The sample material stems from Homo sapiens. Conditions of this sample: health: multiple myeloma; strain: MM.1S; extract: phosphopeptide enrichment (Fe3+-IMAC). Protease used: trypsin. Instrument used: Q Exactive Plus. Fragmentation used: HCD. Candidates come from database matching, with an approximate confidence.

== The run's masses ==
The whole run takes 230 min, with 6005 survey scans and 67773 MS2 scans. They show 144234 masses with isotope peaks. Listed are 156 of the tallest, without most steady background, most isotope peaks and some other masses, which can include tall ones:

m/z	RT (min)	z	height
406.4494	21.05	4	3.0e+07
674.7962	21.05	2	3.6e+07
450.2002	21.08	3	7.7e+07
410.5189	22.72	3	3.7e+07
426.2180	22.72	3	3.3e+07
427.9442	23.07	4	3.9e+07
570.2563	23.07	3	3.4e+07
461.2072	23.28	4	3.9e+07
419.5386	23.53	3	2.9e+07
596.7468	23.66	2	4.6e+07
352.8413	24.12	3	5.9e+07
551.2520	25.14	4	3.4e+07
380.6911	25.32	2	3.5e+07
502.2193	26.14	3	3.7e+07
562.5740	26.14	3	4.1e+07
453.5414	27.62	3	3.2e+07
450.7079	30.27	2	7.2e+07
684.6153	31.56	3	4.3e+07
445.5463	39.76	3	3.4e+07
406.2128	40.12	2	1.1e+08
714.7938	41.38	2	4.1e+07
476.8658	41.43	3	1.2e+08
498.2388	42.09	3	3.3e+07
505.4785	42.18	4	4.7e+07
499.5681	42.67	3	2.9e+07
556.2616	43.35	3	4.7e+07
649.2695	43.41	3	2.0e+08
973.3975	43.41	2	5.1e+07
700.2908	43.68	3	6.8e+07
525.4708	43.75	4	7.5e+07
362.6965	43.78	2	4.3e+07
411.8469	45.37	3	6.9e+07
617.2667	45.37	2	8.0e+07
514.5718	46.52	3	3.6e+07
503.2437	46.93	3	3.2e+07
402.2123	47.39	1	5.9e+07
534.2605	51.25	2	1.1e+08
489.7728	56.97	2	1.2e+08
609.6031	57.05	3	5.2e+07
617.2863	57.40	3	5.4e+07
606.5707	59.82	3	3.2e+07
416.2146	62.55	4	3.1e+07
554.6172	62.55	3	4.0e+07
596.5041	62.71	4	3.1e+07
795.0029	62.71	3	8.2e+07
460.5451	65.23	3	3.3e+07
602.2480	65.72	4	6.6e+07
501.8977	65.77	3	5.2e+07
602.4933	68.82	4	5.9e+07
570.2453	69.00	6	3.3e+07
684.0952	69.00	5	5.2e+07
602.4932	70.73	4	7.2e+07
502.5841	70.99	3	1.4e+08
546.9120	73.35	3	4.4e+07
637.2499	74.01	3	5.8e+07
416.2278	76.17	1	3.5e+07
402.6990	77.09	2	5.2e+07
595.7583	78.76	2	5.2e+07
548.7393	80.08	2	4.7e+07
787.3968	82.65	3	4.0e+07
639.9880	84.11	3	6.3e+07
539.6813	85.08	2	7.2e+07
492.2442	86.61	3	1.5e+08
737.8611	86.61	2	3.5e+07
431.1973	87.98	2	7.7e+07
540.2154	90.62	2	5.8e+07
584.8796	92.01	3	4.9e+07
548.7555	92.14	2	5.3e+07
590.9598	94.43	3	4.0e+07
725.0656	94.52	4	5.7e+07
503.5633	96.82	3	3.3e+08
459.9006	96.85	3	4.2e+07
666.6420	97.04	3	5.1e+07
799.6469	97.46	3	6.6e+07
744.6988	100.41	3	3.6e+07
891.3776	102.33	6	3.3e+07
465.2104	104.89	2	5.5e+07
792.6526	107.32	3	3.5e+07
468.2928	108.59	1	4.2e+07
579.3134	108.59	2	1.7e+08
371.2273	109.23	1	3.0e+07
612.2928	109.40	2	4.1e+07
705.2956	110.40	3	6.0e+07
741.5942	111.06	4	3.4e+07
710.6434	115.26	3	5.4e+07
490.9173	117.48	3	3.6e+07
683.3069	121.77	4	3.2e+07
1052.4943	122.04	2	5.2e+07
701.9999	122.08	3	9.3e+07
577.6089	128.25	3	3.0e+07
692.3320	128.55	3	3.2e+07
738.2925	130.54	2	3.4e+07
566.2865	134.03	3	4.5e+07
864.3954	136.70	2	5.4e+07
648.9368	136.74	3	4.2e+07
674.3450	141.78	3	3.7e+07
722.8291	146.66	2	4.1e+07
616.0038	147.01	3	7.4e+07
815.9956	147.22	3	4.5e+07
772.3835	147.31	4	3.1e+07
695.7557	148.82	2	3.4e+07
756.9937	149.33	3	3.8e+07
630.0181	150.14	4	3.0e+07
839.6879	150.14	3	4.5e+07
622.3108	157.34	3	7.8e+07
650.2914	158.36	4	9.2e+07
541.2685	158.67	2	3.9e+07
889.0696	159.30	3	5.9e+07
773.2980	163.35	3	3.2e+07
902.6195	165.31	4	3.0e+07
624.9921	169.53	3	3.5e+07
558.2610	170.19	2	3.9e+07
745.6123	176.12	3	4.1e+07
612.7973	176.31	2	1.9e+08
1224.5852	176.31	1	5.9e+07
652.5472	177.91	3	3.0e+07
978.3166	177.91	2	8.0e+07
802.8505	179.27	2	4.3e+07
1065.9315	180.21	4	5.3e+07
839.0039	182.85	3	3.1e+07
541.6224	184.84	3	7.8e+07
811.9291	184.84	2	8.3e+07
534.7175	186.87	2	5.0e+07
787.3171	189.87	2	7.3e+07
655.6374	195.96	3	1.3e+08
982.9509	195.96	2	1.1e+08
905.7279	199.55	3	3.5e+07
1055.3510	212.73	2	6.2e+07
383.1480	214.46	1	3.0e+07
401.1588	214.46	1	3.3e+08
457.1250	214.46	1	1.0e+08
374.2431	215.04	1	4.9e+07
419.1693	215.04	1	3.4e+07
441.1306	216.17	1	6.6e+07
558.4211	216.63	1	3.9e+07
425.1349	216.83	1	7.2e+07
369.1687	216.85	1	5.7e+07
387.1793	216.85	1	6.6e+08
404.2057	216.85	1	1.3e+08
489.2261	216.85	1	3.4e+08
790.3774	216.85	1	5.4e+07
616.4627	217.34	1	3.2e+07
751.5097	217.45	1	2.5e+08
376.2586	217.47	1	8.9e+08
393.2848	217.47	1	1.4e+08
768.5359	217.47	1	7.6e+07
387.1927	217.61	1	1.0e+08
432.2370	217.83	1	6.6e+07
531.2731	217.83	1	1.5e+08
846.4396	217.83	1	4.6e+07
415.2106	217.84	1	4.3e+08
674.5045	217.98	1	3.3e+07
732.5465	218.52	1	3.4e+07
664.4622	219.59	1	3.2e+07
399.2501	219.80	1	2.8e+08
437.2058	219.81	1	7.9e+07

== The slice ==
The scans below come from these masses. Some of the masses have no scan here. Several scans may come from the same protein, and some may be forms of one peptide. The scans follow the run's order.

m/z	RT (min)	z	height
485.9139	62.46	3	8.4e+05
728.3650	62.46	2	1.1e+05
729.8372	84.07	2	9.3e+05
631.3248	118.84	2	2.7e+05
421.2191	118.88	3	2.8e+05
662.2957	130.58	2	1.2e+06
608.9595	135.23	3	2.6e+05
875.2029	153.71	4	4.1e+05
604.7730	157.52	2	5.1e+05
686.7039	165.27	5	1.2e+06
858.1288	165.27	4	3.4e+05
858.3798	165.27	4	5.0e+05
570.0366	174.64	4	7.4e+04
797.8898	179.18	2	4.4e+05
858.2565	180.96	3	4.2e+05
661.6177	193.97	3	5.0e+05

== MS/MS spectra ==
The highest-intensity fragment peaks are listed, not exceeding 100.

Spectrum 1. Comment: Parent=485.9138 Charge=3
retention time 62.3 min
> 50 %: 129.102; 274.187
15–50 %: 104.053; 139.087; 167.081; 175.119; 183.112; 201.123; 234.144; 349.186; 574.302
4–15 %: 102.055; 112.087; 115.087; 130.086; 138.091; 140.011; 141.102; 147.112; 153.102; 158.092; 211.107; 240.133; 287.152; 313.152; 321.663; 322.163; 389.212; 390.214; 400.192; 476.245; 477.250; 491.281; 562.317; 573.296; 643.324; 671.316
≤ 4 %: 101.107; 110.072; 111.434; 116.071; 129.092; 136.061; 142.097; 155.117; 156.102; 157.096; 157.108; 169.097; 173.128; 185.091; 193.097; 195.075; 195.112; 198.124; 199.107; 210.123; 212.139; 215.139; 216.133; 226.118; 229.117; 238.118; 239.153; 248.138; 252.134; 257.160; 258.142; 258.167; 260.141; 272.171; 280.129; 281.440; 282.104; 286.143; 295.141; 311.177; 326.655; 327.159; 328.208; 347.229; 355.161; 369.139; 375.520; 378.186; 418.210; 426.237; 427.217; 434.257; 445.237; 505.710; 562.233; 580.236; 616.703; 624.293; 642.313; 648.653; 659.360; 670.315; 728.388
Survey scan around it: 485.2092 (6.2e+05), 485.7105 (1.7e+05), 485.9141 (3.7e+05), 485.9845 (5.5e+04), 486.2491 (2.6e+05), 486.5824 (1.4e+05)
Rank 1: MKKELS(+79.97)PAGSISK
Estimated probability: 0.90
Protein: Poly(A)-specific ribonuclease PARN (PARN, O95453)
What each peak is: 147.112: y1 | 234.144: y2 | 347.229: y3 | 434.257: y4 | 491.281: y5 | 562.317: y6 | 260.141: b2 | 129.102: y1-H2O | 130.086: y1-NH3 | 216.133: y2-H2O | 728.388: y8-H3PO4 | 101.107: immonium K | 102.055: immonium E | 104.053: immonium M

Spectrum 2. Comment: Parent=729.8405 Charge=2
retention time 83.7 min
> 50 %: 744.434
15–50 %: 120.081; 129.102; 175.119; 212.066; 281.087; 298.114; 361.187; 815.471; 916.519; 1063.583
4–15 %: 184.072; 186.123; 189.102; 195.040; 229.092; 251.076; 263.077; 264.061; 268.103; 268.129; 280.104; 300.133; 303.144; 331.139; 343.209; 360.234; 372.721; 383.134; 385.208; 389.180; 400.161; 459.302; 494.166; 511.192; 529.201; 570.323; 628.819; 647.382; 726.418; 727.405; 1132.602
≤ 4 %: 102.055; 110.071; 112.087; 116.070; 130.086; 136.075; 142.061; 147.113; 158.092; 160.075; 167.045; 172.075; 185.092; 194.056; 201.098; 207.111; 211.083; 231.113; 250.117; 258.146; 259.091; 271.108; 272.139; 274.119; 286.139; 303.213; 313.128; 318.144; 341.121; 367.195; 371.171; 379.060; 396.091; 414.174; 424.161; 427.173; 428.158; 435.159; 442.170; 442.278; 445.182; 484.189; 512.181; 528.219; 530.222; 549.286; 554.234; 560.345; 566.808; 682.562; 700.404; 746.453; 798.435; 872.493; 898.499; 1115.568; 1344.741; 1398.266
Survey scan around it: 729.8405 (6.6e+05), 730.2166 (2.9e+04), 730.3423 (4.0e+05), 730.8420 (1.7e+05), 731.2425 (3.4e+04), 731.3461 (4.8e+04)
Rank 1: NNS(+79.97)FTAPSTVGKR
Estimated probability: 0.99
Protein: Poly(A)-specific ribonuclease PARN (PARN, O95453)
What each peak is: 175.119: y1 | 303.213: y2 | 360.234: y3 | 459.302: y4 | 560.345: y5 | 647.382: y6 | 744.434: y7 | 372.721: y7++ | 815.471: y8 | 916.519: y9 | 1063.583: y10 | 229.092: b2 | 396.091: b3 | 158.092: y1-NH3 | 343.209: y3-NH3 | 442.278: y4-NH3 | 726.418: y7-H2O | 727.405: y7-NH3 | 1132.602: y11-H3PO4 | 566.808: y11-H3PO4++ | 211.083: b2-H2O | 212.066: b2-NH3 | 298.114: b3-H3PO4 | 379.060: b3-NH3 | 445.182: b4-H3PO4 | 201.098: a2 | 185.092: internal-PS | 186.123: internal-GK | 258.146: internal-TVG | 268.129: internal-PST-H2O | 286.139: internal-PST | 385.208: internal-PSTV | 570.323: internal-PSTVGK | 112.087: immonium R-NH3 | 120.081: immonium F

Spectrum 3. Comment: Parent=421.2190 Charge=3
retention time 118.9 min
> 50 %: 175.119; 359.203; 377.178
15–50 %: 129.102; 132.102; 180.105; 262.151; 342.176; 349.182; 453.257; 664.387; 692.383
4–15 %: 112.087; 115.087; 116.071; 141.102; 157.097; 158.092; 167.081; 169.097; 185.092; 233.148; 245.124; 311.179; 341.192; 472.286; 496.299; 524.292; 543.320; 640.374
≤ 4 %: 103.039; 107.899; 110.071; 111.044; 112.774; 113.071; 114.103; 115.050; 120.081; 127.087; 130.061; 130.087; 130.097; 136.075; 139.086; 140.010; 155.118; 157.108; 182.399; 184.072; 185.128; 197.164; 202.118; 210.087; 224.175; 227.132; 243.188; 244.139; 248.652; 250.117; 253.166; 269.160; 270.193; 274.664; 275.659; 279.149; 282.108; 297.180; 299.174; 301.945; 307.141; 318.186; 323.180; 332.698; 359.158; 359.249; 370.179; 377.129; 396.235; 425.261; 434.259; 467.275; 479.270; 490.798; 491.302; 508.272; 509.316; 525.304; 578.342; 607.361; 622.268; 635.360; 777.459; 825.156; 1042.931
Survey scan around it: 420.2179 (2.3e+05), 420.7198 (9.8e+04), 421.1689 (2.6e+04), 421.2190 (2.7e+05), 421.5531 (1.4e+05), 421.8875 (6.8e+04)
Rank 1: GGS(+79.97)LRAPALPSR
Estimated probability: 0.99
Protein: DENN domain-containing protein 1C (DENND1C, Q8IV53)
What each peak is: 175.119: y1 | 262.151: y2 | 359.203: y3 | 180.105: y3++ | 472.286: y4 | 543.320: y5 | 640.374: y6 | 434.259: y8++ | 490.798: y9++ | 115.050: b2 | 622.268: b6 | 157.108: y1-H2O | 158.092: y1-NH3 | 244.139: y2-H2O | 245.124: y2-NH3 | 341.192: y3-H2O | 342.176: y3-NH3 | 525.304: y5-H2O | 425.261: y8-H2O++ | 184.072: b3-H3PO4 | 453.257: b5-H3PO4 | 227.132: b5-H3PO4++ | 524.292: b6-H3PO4 | 311.179: b7-H3PO4++ | 692.383: b8-H3PO4 | 141.102: internal-AP-CO | 157.097: internal-PS-CO | 167.081: internal-PS-H2O | 169.097: internal-AP | 185.092: internal-PS | 185.128: internal-AL | 270.193: internal-LR | 396.235: internal-RAPA | 112.087: immonium R-NH3

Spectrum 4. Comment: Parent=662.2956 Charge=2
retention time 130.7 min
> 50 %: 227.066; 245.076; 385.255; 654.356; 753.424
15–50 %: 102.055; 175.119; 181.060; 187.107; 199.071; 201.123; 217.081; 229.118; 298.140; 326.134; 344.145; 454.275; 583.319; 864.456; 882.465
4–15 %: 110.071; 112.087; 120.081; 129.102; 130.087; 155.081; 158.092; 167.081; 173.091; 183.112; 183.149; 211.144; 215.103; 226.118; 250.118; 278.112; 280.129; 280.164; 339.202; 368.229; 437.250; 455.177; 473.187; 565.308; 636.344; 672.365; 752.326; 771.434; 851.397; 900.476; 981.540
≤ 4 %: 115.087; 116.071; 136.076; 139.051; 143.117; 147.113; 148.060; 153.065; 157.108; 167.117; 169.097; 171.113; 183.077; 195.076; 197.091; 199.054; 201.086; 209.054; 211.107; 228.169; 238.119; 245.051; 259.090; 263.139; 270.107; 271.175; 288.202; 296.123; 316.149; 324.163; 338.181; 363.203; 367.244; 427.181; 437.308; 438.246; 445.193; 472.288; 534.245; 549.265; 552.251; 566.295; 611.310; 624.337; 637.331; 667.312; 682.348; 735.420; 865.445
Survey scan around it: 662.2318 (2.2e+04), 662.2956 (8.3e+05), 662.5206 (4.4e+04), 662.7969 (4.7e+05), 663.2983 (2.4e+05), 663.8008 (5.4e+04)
Rank 1: EDVEVAES(+79.97)PLR
Estimated probability: 0.99
Protein: Nuclear pore complex protein Nup88 (NUP88, Q99567)
What each peak is: 175.119: y1 | 288.202: y2 | 385.255: y3 | 552.251: y4 | 752.326: y6 | 851.397: y7 | 245.076: b2 | 344.145: b3 | 473.187: b4 | 157.108: y1-H2O | 158.092: y1-NH3 | 271.175: y2-NH3 | 367.244: y3-H2O | 368.229: y3-NH3 | 454.275: y4-H3PO4 | 534.245: y4-H2O | 583.319: y5-H3PO4 | 654.356: y6-H3PO4 | 753.424: y7-H3PO4 | 882.465: y8-H3PO4 | 981.540: y9-H3PO4 | 227.066: b2-H2O | 326.134: b3-H2O | 455.177: b4-H2O | 102.055: a1 | 217.081: a2 | 316.149: a3 | 445.193: a4 | 143.117: internal-VA-CO | 171.113: internal-VA | 173.091: internal-AE-CO | 183.077: internal-AE-H2O | 183.149: internal-PL-CO | 187.107: internal-DV-CO | 201.086: internal-AE | 201.123: internal-VE-CO | 211.107: internal-VE-H2O | 211.144: internal-PL | 215.103: internal-DV | 229.118: internal-VE | 112.087: immonium R-NH3

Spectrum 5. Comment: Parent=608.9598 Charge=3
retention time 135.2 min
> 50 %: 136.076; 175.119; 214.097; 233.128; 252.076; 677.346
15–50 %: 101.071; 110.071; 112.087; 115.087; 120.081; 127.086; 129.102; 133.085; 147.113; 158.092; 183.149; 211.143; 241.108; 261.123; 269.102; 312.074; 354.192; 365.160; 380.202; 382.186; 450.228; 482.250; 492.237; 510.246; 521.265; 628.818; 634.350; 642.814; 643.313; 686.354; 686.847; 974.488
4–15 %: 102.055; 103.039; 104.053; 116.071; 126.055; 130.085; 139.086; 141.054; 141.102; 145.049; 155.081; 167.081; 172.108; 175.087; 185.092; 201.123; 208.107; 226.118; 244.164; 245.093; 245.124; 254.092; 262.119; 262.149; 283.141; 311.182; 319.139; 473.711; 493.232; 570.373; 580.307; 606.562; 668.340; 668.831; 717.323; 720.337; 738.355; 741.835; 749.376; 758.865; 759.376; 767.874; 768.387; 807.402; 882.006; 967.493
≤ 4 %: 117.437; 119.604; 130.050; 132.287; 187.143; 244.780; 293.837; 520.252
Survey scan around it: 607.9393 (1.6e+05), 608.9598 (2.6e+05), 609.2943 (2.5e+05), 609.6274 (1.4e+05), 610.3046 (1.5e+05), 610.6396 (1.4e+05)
Rank 1: IPYPGRS(+79.97)PQDLASTSR
Estimated probability: 0.99
Protein: Chromobox protein homolog 8 (CBX8, Q9HC52)
What each peak is: 175.119: y1 | 262.149: y2 | 450.228: y4 | 521.265: y5 | 634.350: y6 | 749.376: y7 | 974.488: y9 | 211.143: b2 | 158.092: y1-NH3 | 245.124: y2-NH3 | 628.818: y12-H3PO4++ | 677.346: y13-H3PO4++ | 717.323: y13-H2O++ | 807.402: y15-H3PO4++ | 183.149: a2 | 311.182: internal-PGR | 101.071: immonium Q | 112.087: immonium R-NH3 | 136.076: immonium Y

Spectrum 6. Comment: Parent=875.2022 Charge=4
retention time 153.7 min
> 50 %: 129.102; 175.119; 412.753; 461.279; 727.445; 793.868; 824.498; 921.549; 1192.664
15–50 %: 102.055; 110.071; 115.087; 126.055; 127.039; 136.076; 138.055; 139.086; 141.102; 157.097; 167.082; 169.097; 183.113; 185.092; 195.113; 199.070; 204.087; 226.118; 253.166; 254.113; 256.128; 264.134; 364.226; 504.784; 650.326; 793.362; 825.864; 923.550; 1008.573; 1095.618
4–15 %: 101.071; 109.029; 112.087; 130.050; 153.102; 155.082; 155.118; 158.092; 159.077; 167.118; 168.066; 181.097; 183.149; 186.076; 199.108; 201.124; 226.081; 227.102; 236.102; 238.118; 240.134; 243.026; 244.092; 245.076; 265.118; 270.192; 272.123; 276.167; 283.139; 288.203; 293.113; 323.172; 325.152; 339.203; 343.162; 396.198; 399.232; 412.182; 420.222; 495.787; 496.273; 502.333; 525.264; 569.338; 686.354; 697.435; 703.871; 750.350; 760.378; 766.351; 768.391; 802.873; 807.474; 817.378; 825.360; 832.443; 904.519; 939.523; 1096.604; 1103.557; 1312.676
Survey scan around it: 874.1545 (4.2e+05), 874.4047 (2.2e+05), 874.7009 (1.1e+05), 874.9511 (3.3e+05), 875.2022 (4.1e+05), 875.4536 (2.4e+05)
Rank 1: LREGLKNQS(+79.97)PTEAEKPASSSLPSSPPPQLLTR with an M+2 precursor
Estimated probability: 0.95
Also possible: LREGLKNQSPT(+79.97)EAEKPASSSLPSSPPPQLLTR with an M+2 precursor - 0.05
The peaks do not settle the modification site.
Protein: Nuclear pore complex protein Nup88 (NUP88, Q99567)
What each peak is (top candidate): 175.119: y1 | 276.167: y2 | 502.333: y4 | 727.445: y6 | 364.226: y6++ | 824.498: y7 | 412.753: y7++ | 921.549: y8 | 461.279: y8++ | 1008.573: y9 | 1095.618: y10 | 1192.664: y11 | 270.192: b2 | 399.232: b3 | 569.338: b5 | 697.435: b6 | 817.378: b14++ | 158.092: y1-NH3 | 807.474: y7-NH3 | 904.519: y8-NH3 | 495.787: y9-H2O++ | 253.166: b2-NH3 | 504.784: b9-H3PO4++ | 703.871: b13-H3PO4++ | 768.391: b14-H3PO4++ | 832.443: b15-H3PO4++ | 141.102: internal-PA-CO | 157.097: internal-PS-CO | 159.077: internal-AS | 167.082: internal-PS-H2O | 167.118: internal-PP-CO | 169.097: internal-PA | 181.097: internal-PT-H2O | 183.113: internal-SL-H2O | 185.092: internal-PS | 195.113: internal-PP | 199.108: internal-PT | 201.124: internal-SL | 226.118: internal-PQ | 238.118: internal-PAS-H2O | 254.113: internal-PSS-H2O | 256.128: internal-PAS | 272.123: internal-PSS | 323.172: internal-PPQ | 339.203: internal-PQL | 343.162: internal-PASS | 420.222: internal-PPPQ | 101.071: immonium Q | 102.055: immonium E | 112.087: immonium R-NH3

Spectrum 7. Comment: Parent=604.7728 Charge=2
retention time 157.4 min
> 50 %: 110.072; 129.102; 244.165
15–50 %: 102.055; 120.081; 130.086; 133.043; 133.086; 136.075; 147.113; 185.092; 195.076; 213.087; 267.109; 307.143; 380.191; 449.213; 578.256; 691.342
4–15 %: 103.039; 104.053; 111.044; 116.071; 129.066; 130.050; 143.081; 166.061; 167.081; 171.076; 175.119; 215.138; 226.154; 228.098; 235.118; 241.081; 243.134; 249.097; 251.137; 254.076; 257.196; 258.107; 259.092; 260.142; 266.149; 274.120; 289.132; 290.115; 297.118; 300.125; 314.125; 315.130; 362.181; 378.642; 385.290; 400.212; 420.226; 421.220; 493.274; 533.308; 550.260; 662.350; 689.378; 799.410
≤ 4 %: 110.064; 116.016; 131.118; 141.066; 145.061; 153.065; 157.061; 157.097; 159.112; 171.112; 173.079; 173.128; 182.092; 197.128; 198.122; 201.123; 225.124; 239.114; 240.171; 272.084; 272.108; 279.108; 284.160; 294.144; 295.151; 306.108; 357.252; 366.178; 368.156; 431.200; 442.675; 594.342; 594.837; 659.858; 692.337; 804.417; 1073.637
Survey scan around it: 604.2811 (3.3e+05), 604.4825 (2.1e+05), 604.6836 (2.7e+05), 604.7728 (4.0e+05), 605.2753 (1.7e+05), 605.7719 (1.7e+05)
Rank 1: (+42.01)-S(+79.97)TVHEILC(+57.02)K
Estimated probability: 0.50
Also possible: (+42.01)-ST(+79.97)VHEILC(+57.02)K - 0.50
The peaks do not settle the modification site.
Protein: Annexin A2 (ANXA2, P07355) (or a close relative)
What each peak is (top candidate): 147.113: y1 | 307.143: y2 | 420.226: y3 | 533.308: y4 | 662.350: y5 | 799.410: y6 | 400.212: y6++ | 129.102: y1-H2O | 130.086: y1-NH3 | 289.132: y2-H2O | 290.115: y2-NH3 | 213.087: b2-H3PO4 | 449.213: b4-H3PO4 | 578.256: b5-H3PO4 | 691.342: b6-H3PO4 | 804.417: b7-H3PO4 | 362.181: internal-HEI-H2O | 366.178: internal-VHE | 380.191: internal-HEI | 493.274: internal-HEIL | 102.055: immonium E | 110.072: immonium H | 133.043: immonium C(cam)

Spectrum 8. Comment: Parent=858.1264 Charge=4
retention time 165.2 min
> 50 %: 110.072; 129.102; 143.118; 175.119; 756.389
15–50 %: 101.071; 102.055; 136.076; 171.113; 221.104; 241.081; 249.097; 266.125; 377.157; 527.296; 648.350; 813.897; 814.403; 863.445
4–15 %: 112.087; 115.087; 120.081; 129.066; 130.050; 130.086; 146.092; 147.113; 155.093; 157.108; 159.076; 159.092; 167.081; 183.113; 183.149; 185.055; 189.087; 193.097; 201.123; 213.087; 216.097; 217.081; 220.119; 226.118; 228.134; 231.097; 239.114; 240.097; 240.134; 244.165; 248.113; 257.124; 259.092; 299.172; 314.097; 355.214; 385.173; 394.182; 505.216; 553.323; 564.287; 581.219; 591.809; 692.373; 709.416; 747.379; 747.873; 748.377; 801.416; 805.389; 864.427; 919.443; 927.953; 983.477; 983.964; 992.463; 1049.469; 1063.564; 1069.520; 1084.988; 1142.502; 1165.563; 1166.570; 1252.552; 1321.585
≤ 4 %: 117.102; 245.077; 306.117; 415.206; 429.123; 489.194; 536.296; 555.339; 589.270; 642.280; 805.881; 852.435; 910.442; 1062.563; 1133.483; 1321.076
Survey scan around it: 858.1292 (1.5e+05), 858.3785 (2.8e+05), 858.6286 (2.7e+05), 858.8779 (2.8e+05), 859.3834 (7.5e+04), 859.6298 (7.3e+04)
Rank 1: AVQQHQHGYDS(+79.97)DEEVDSELGTWEHQLRR
Estimated probability: 0.50
Also possible: AVQQHQHGY(+79.97)DSDEEVDSELGTWEHQLRR - 0.45
The peaks do not settle the modification site.
Protein: SURP and G-patch domain-containing protein 1 (SUGP1, Q8IWZ8)
What each peak is (top candidate): 175.119: y1 | 709.416: y5 | 355.214: y5++ | 591.809: y9++ | 648.350: y10++ | 756.389: y12++ | 813.897: y13++ | 863.445: y14++ | 927.953: y15++ | 1133.483: y18++ | 171.113: b2 | 299.172: b3 | 564.287: b5 | 415.206: b7++ | 157.108: y1-H2O | 555.339: y4-NH3 | 747.379: y12-H2O++ | 747.873: y12-NH3++ | 805.389: y13-NH3++ | 919.443: y15-NH3++ | 983.477: y16-H2O++ | 983.964: y16-NH3++ | 143.118: a2 | 536.296: a5 | 159.076: internal-GT | 189.087: internal-SE-CO | 217.081: internal-SE | 228.134: internal-VQ | 231.097: internal-EE-CO | 241.081: internal-EE-H2O | 245.077: internal-DE | 257.124: internal-QQ | 259.092: internal-EE | 266.125: internal-QH | 394.182: internal-QQH | 101.071: immonium Q | 102.055: immonium E | 110.072: immonium H | 112.087: immonium R-NH3 | 136.076: immonium Y | 159.092: immonium W | 748.377: y12-NH3++ 13C | 814.403: y13++ 13C

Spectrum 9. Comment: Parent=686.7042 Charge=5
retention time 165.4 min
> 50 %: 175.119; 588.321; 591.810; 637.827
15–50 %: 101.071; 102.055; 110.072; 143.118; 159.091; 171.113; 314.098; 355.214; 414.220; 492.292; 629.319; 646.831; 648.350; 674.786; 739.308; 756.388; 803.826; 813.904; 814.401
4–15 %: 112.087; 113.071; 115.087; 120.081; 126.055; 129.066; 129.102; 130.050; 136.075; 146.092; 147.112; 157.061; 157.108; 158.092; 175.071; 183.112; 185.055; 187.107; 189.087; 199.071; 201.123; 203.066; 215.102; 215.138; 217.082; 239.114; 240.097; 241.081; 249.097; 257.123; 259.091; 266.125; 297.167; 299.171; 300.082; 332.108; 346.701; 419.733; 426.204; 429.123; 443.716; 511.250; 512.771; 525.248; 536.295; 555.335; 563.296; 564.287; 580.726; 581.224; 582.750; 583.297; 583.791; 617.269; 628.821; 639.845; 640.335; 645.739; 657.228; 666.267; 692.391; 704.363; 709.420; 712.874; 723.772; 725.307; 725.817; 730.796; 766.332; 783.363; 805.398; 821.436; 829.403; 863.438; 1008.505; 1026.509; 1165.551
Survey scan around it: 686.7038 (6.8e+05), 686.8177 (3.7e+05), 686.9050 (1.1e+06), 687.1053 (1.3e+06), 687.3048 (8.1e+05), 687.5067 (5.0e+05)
Rank 1: AVQQHQHGYDS(+79.97)DEEVDSELGTWEHQLRR
Estimated probability: 0.98
Protein: SURP and G-patch domain-containing protein 1 (SUGP1, Q8IWZ8)
What each peak is: 175.119: y1 | 709.420: y5 | 355.214: y5++ | 419.733: y6++ | 512.771: y7++ | 563.296: y8++ | 591.810: y9++ | 648.350: y10++ | 712.874: y11++ | 756.388: y12++ | 813.904: y13++ | 863.438: y14++ | 171.113: b2 | 299.171: b3 | 564.287: b5 | 829.403: b7 | 443.716: b8++ | 525.248: b9++ | 666.267: b11++ | 723.772: b12++ | 157.108: y1-H2O | 158.092: y1-NH3 | 555.335: y4-NH3 | 692.391: y5-NH3 | 346.701: y5-NH3++ | 821.436: y6-NH3 | 583.297: y9-NH3++ | 639.845: y10-NH3++ | 704.363: y11-NH3++ | 805.398: y13-NH3++ | 617.269: b11-H3PO4++ | 674.786: b12-H3PO4++ | 739.308: b13-H3PO4++ | 803.826: b14-H3PO4++ | 143.118: a2 | 536.295: a5 | 175.071: internal-DS-CO | 185.055: internal-DS-H2O | 187.107: internal-VD-CO | 189.087: internal-SE-CO | 199.071: internal-SE-H2O | 203.066: internal-DS | 215.102: internal-VD | 217.082: internal-SE | 241.081: internal-EE-H2O | 257.123: internal-QQ | 259.091: internal-EE | 266.125: internal-QH | 314.098: internal-DSE-H2O | 332.108: internal-DSE | 101.071: immonium Q | 102.055: immonium E | 110.072: immonium H | 112.087: immonium R-NH3 | 136.075: immonium Y | 159.091: immonium W | 814.401: y13++ 13C

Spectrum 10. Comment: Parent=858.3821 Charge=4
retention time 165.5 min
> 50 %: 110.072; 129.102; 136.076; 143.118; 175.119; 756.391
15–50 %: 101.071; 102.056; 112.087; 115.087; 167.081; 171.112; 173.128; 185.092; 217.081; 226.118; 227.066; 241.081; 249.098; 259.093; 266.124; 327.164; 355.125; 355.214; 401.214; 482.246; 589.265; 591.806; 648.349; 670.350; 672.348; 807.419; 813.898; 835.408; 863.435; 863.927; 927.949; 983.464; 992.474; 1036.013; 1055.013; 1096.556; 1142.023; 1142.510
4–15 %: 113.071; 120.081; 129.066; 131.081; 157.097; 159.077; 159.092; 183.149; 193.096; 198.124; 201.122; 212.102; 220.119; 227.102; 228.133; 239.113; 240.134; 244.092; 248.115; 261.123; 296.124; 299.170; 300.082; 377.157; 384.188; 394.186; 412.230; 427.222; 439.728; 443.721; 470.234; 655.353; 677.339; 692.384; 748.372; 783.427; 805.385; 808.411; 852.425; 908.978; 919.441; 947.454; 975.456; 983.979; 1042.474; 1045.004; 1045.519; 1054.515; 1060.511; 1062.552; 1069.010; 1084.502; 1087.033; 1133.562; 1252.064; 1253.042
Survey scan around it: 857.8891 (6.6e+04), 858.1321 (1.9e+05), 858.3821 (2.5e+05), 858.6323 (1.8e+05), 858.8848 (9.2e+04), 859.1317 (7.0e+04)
Rank 1: AVQQHQHGYDS(+79.97)DEEVDSELGTWEHQLRR with an M+1 precursor
Estimated probability: 0.95
Also possible: AVQQHQHGY(+79.97)DSDEEVDSELGTWEHQLRR with an M+1 precursor - 0.05
The peaks do not settle the modification site.
Protein: SURP and G-patch domain-containing protein 1 (SUGP1, Q8IWZ8)
What each peak is (top candidate): 175.119: y1 | 355.214: y5++ | 591.806: y9++ | 648.349: y10++ | 756.391: y12++ | 813.898: y13++ | 863.435: y14++ | 927.949: y15++ | 992.474: y16++ | 171.112: b2 | 299.170: b3 | 427.222: b4 | 443.721: b8++ | 692.384: y5-NH3 | 805.385: y13-NH3++ | 919.441: y15-NH3++ | 983.464: y16-H2O++ | 1084.502: y18-H3PO4++ | 1142.023: y19-H3PO4++ | 1252.064: y21-H3PO4++ | 143.118: a2 | 101.071: immonium Q | 102.056: immonium E | 110.072: immonium H | 112.087: immonium R-NH3 | 136.076: immonium Y | 159.092: immonium W

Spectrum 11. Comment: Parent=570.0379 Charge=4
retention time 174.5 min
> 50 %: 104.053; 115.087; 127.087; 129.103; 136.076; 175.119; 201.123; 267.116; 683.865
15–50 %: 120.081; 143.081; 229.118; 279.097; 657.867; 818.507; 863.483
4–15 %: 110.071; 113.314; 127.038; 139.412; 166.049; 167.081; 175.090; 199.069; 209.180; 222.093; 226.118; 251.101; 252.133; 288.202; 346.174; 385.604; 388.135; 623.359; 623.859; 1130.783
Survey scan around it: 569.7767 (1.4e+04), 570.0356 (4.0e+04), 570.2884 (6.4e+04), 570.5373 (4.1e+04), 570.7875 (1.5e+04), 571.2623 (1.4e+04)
Rank 1: unknown

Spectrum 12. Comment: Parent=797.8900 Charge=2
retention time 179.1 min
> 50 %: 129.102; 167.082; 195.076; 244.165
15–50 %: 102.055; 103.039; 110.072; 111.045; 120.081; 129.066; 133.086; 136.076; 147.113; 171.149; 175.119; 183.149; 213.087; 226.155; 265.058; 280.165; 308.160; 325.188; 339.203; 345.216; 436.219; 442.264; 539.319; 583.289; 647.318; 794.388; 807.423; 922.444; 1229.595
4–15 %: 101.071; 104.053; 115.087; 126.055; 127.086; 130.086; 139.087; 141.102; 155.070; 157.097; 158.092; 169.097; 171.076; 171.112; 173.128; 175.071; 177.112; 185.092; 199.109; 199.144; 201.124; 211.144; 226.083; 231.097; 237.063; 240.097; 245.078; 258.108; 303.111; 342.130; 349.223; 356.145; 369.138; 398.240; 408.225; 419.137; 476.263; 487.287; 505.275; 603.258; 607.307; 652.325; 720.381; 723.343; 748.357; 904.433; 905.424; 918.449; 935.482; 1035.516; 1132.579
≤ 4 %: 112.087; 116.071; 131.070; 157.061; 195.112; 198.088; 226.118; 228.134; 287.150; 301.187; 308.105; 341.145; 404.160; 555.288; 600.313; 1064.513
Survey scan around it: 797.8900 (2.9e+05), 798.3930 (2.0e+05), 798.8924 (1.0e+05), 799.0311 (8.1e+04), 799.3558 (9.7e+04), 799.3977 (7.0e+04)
Rank 1: VVPS(+79.97)PLQFC(+57.02)AATPK
Estimated probability: 0.99
Protein: Little elongation complex subunit 1 (ICE1, Q9Y2F5)
What each peak is: 147.113: y1 | 244.165: y2 | 345.216: y3 | 487.287: y5 | 647.318: y6 | 794.388: y7 | 922.444: y8 | 1132.579: y10 | 748.357: y13++ | 199.144: b2 | 129.102: y1-H2O | 130.086: y1-NH3 | 226.155: y2-H2O | 398.240: y4-H2O | 904.433: y8-H2O | 905.424: y8-NH3 | 171.149: a2 | 303.111: internal-C(+57.02)AA | 339.203: internal-PLQ | 404.160: internal-C(+57.02)AAT | 603.258: internal-PS(+79.97)PLQ | 101.071: immonium Q | 120.081: immonium F

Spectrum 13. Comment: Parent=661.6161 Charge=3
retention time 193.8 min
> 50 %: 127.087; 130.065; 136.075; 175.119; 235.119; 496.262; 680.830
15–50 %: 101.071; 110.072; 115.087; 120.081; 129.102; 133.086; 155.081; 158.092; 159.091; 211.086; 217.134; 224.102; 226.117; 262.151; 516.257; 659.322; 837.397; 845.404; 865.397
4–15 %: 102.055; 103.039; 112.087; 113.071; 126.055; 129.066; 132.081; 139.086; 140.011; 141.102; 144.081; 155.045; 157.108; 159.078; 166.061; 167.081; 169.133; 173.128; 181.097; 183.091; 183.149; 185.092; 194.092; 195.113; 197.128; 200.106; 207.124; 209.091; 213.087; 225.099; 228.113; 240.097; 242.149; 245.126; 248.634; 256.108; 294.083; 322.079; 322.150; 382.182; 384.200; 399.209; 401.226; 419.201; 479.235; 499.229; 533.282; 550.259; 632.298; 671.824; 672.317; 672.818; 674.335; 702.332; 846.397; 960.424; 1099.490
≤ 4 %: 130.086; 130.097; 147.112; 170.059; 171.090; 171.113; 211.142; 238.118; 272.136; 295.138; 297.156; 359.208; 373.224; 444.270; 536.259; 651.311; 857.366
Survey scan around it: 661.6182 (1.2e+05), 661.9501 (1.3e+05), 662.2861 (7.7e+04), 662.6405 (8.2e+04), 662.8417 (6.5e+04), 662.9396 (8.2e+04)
Rank 1: GPS(+79.97)WDPFRDWYPHSR
Estimated probability: 0.99
Protein: Heat shock protein beta-1 (HSPB1, P04792)
What each peak is: 175.119: y1 | 262.151: y2 | 399.209: y3 | 200.106: y3++ | 496.262: y4 | 248.634: y4++ | 659.322: y5 | 845.404: y6 | 960.424: y7 | 632.298: y9++ | 680.830: y10++ | 155.081: b2 | 322.079: b3 | 157.108: y1-H2O | 158.092: y1-NH3 | 245.126: y2-NH3 | 382.182: y3-NH3 | 479.235: y4-NH3 | 550.259: y8-NH3++ | 671.824: y10-H2O++ | 672.317: y10-NH3++ | 224.102: b3-H3PO4 | 127.087: a2 | 294.083: a3 | 185.092: internal-DP-CO | 207.124: internal-PH-CO | 213.087: internal-DP | 225.099: internal-HS | 235.119: internal-PH | 272.136: internal-RD | 322.150: internal-PHS | 401.226: internal-PFR | 419.201: internal-FRD | 516.257: internal-DPFR | 702.332: internal-PFRDW | 865.397: internal-PFRDWY | 110.072: immonium H | 112.087: immonium R-NH3 | 120.081: immonium F | 136.075: immonium Y | 159.091: immonium W | 672.818: y10-NH3++ 13C

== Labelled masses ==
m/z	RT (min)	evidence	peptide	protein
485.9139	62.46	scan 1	MKKELS(+79.97)PAGSISK	PARN
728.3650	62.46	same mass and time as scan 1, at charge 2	MKKELS(+79.97)PAGSISK	PARN
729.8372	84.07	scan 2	NNS(+79.97)FTAPSTVGKR	PARN
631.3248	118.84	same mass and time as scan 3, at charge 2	GGS(+79.97)LRAPALPSR	DENND1C
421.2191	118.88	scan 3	GGS(+79.97)LRAPALPSR	DENND1C
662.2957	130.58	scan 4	EDVEVAES(+79.97)PLR	NUP88
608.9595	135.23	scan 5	IPYPGRS(+79.97)PQDLASTSR	CBX8
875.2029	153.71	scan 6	LREGLKNQS(+79.97)PTEAEKPASSSLPSSPPPQLLTR with an M+2 precursor (site uncertain)	NUP88
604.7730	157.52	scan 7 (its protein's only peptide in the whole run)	(+42.01)-S(+79.97)TVHEILC(+57.02)K (site uncertain)	ANXA2 (or a close relative) (rests on one peptide)
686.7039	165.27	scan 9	AVQQHQHGYDS(+79.97)DEEVDSELGTWEHQLRR	SUGP1
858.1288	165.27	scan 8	AVQQHQHGYDS(+79.97)DEEVDSELGTWEHQLRR (site uncertain)	SUGP1
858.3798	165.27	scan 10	AVQQHQHGYDS(+79.97)DEEVDSELGTWEHQLRR with an M+1 precursor (site uncertain)	SUGP1
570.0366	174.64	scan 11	unknown	-
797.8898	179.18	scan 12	VVPS(+79.97)PLQFC(+57.02)AATPK	ICE1
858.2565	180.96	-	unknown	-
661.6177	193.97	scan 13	GPS(+79.97)WDPFRDWYPHSR	HSPB1

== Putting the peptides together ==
- Scans 1 and 2: 2 peptides of Poly(A)-specific ribonuclease PARN (PARN, O95453). These scans cover residues 555-567 and 614-626 of its 639 residues.
- Scans 4 and 6: 2 peptides of Nuclear pore complex protein Nup88 (NUP88, Q99567). These scans cover residues 27-58 and 510-520 of its 741 residues.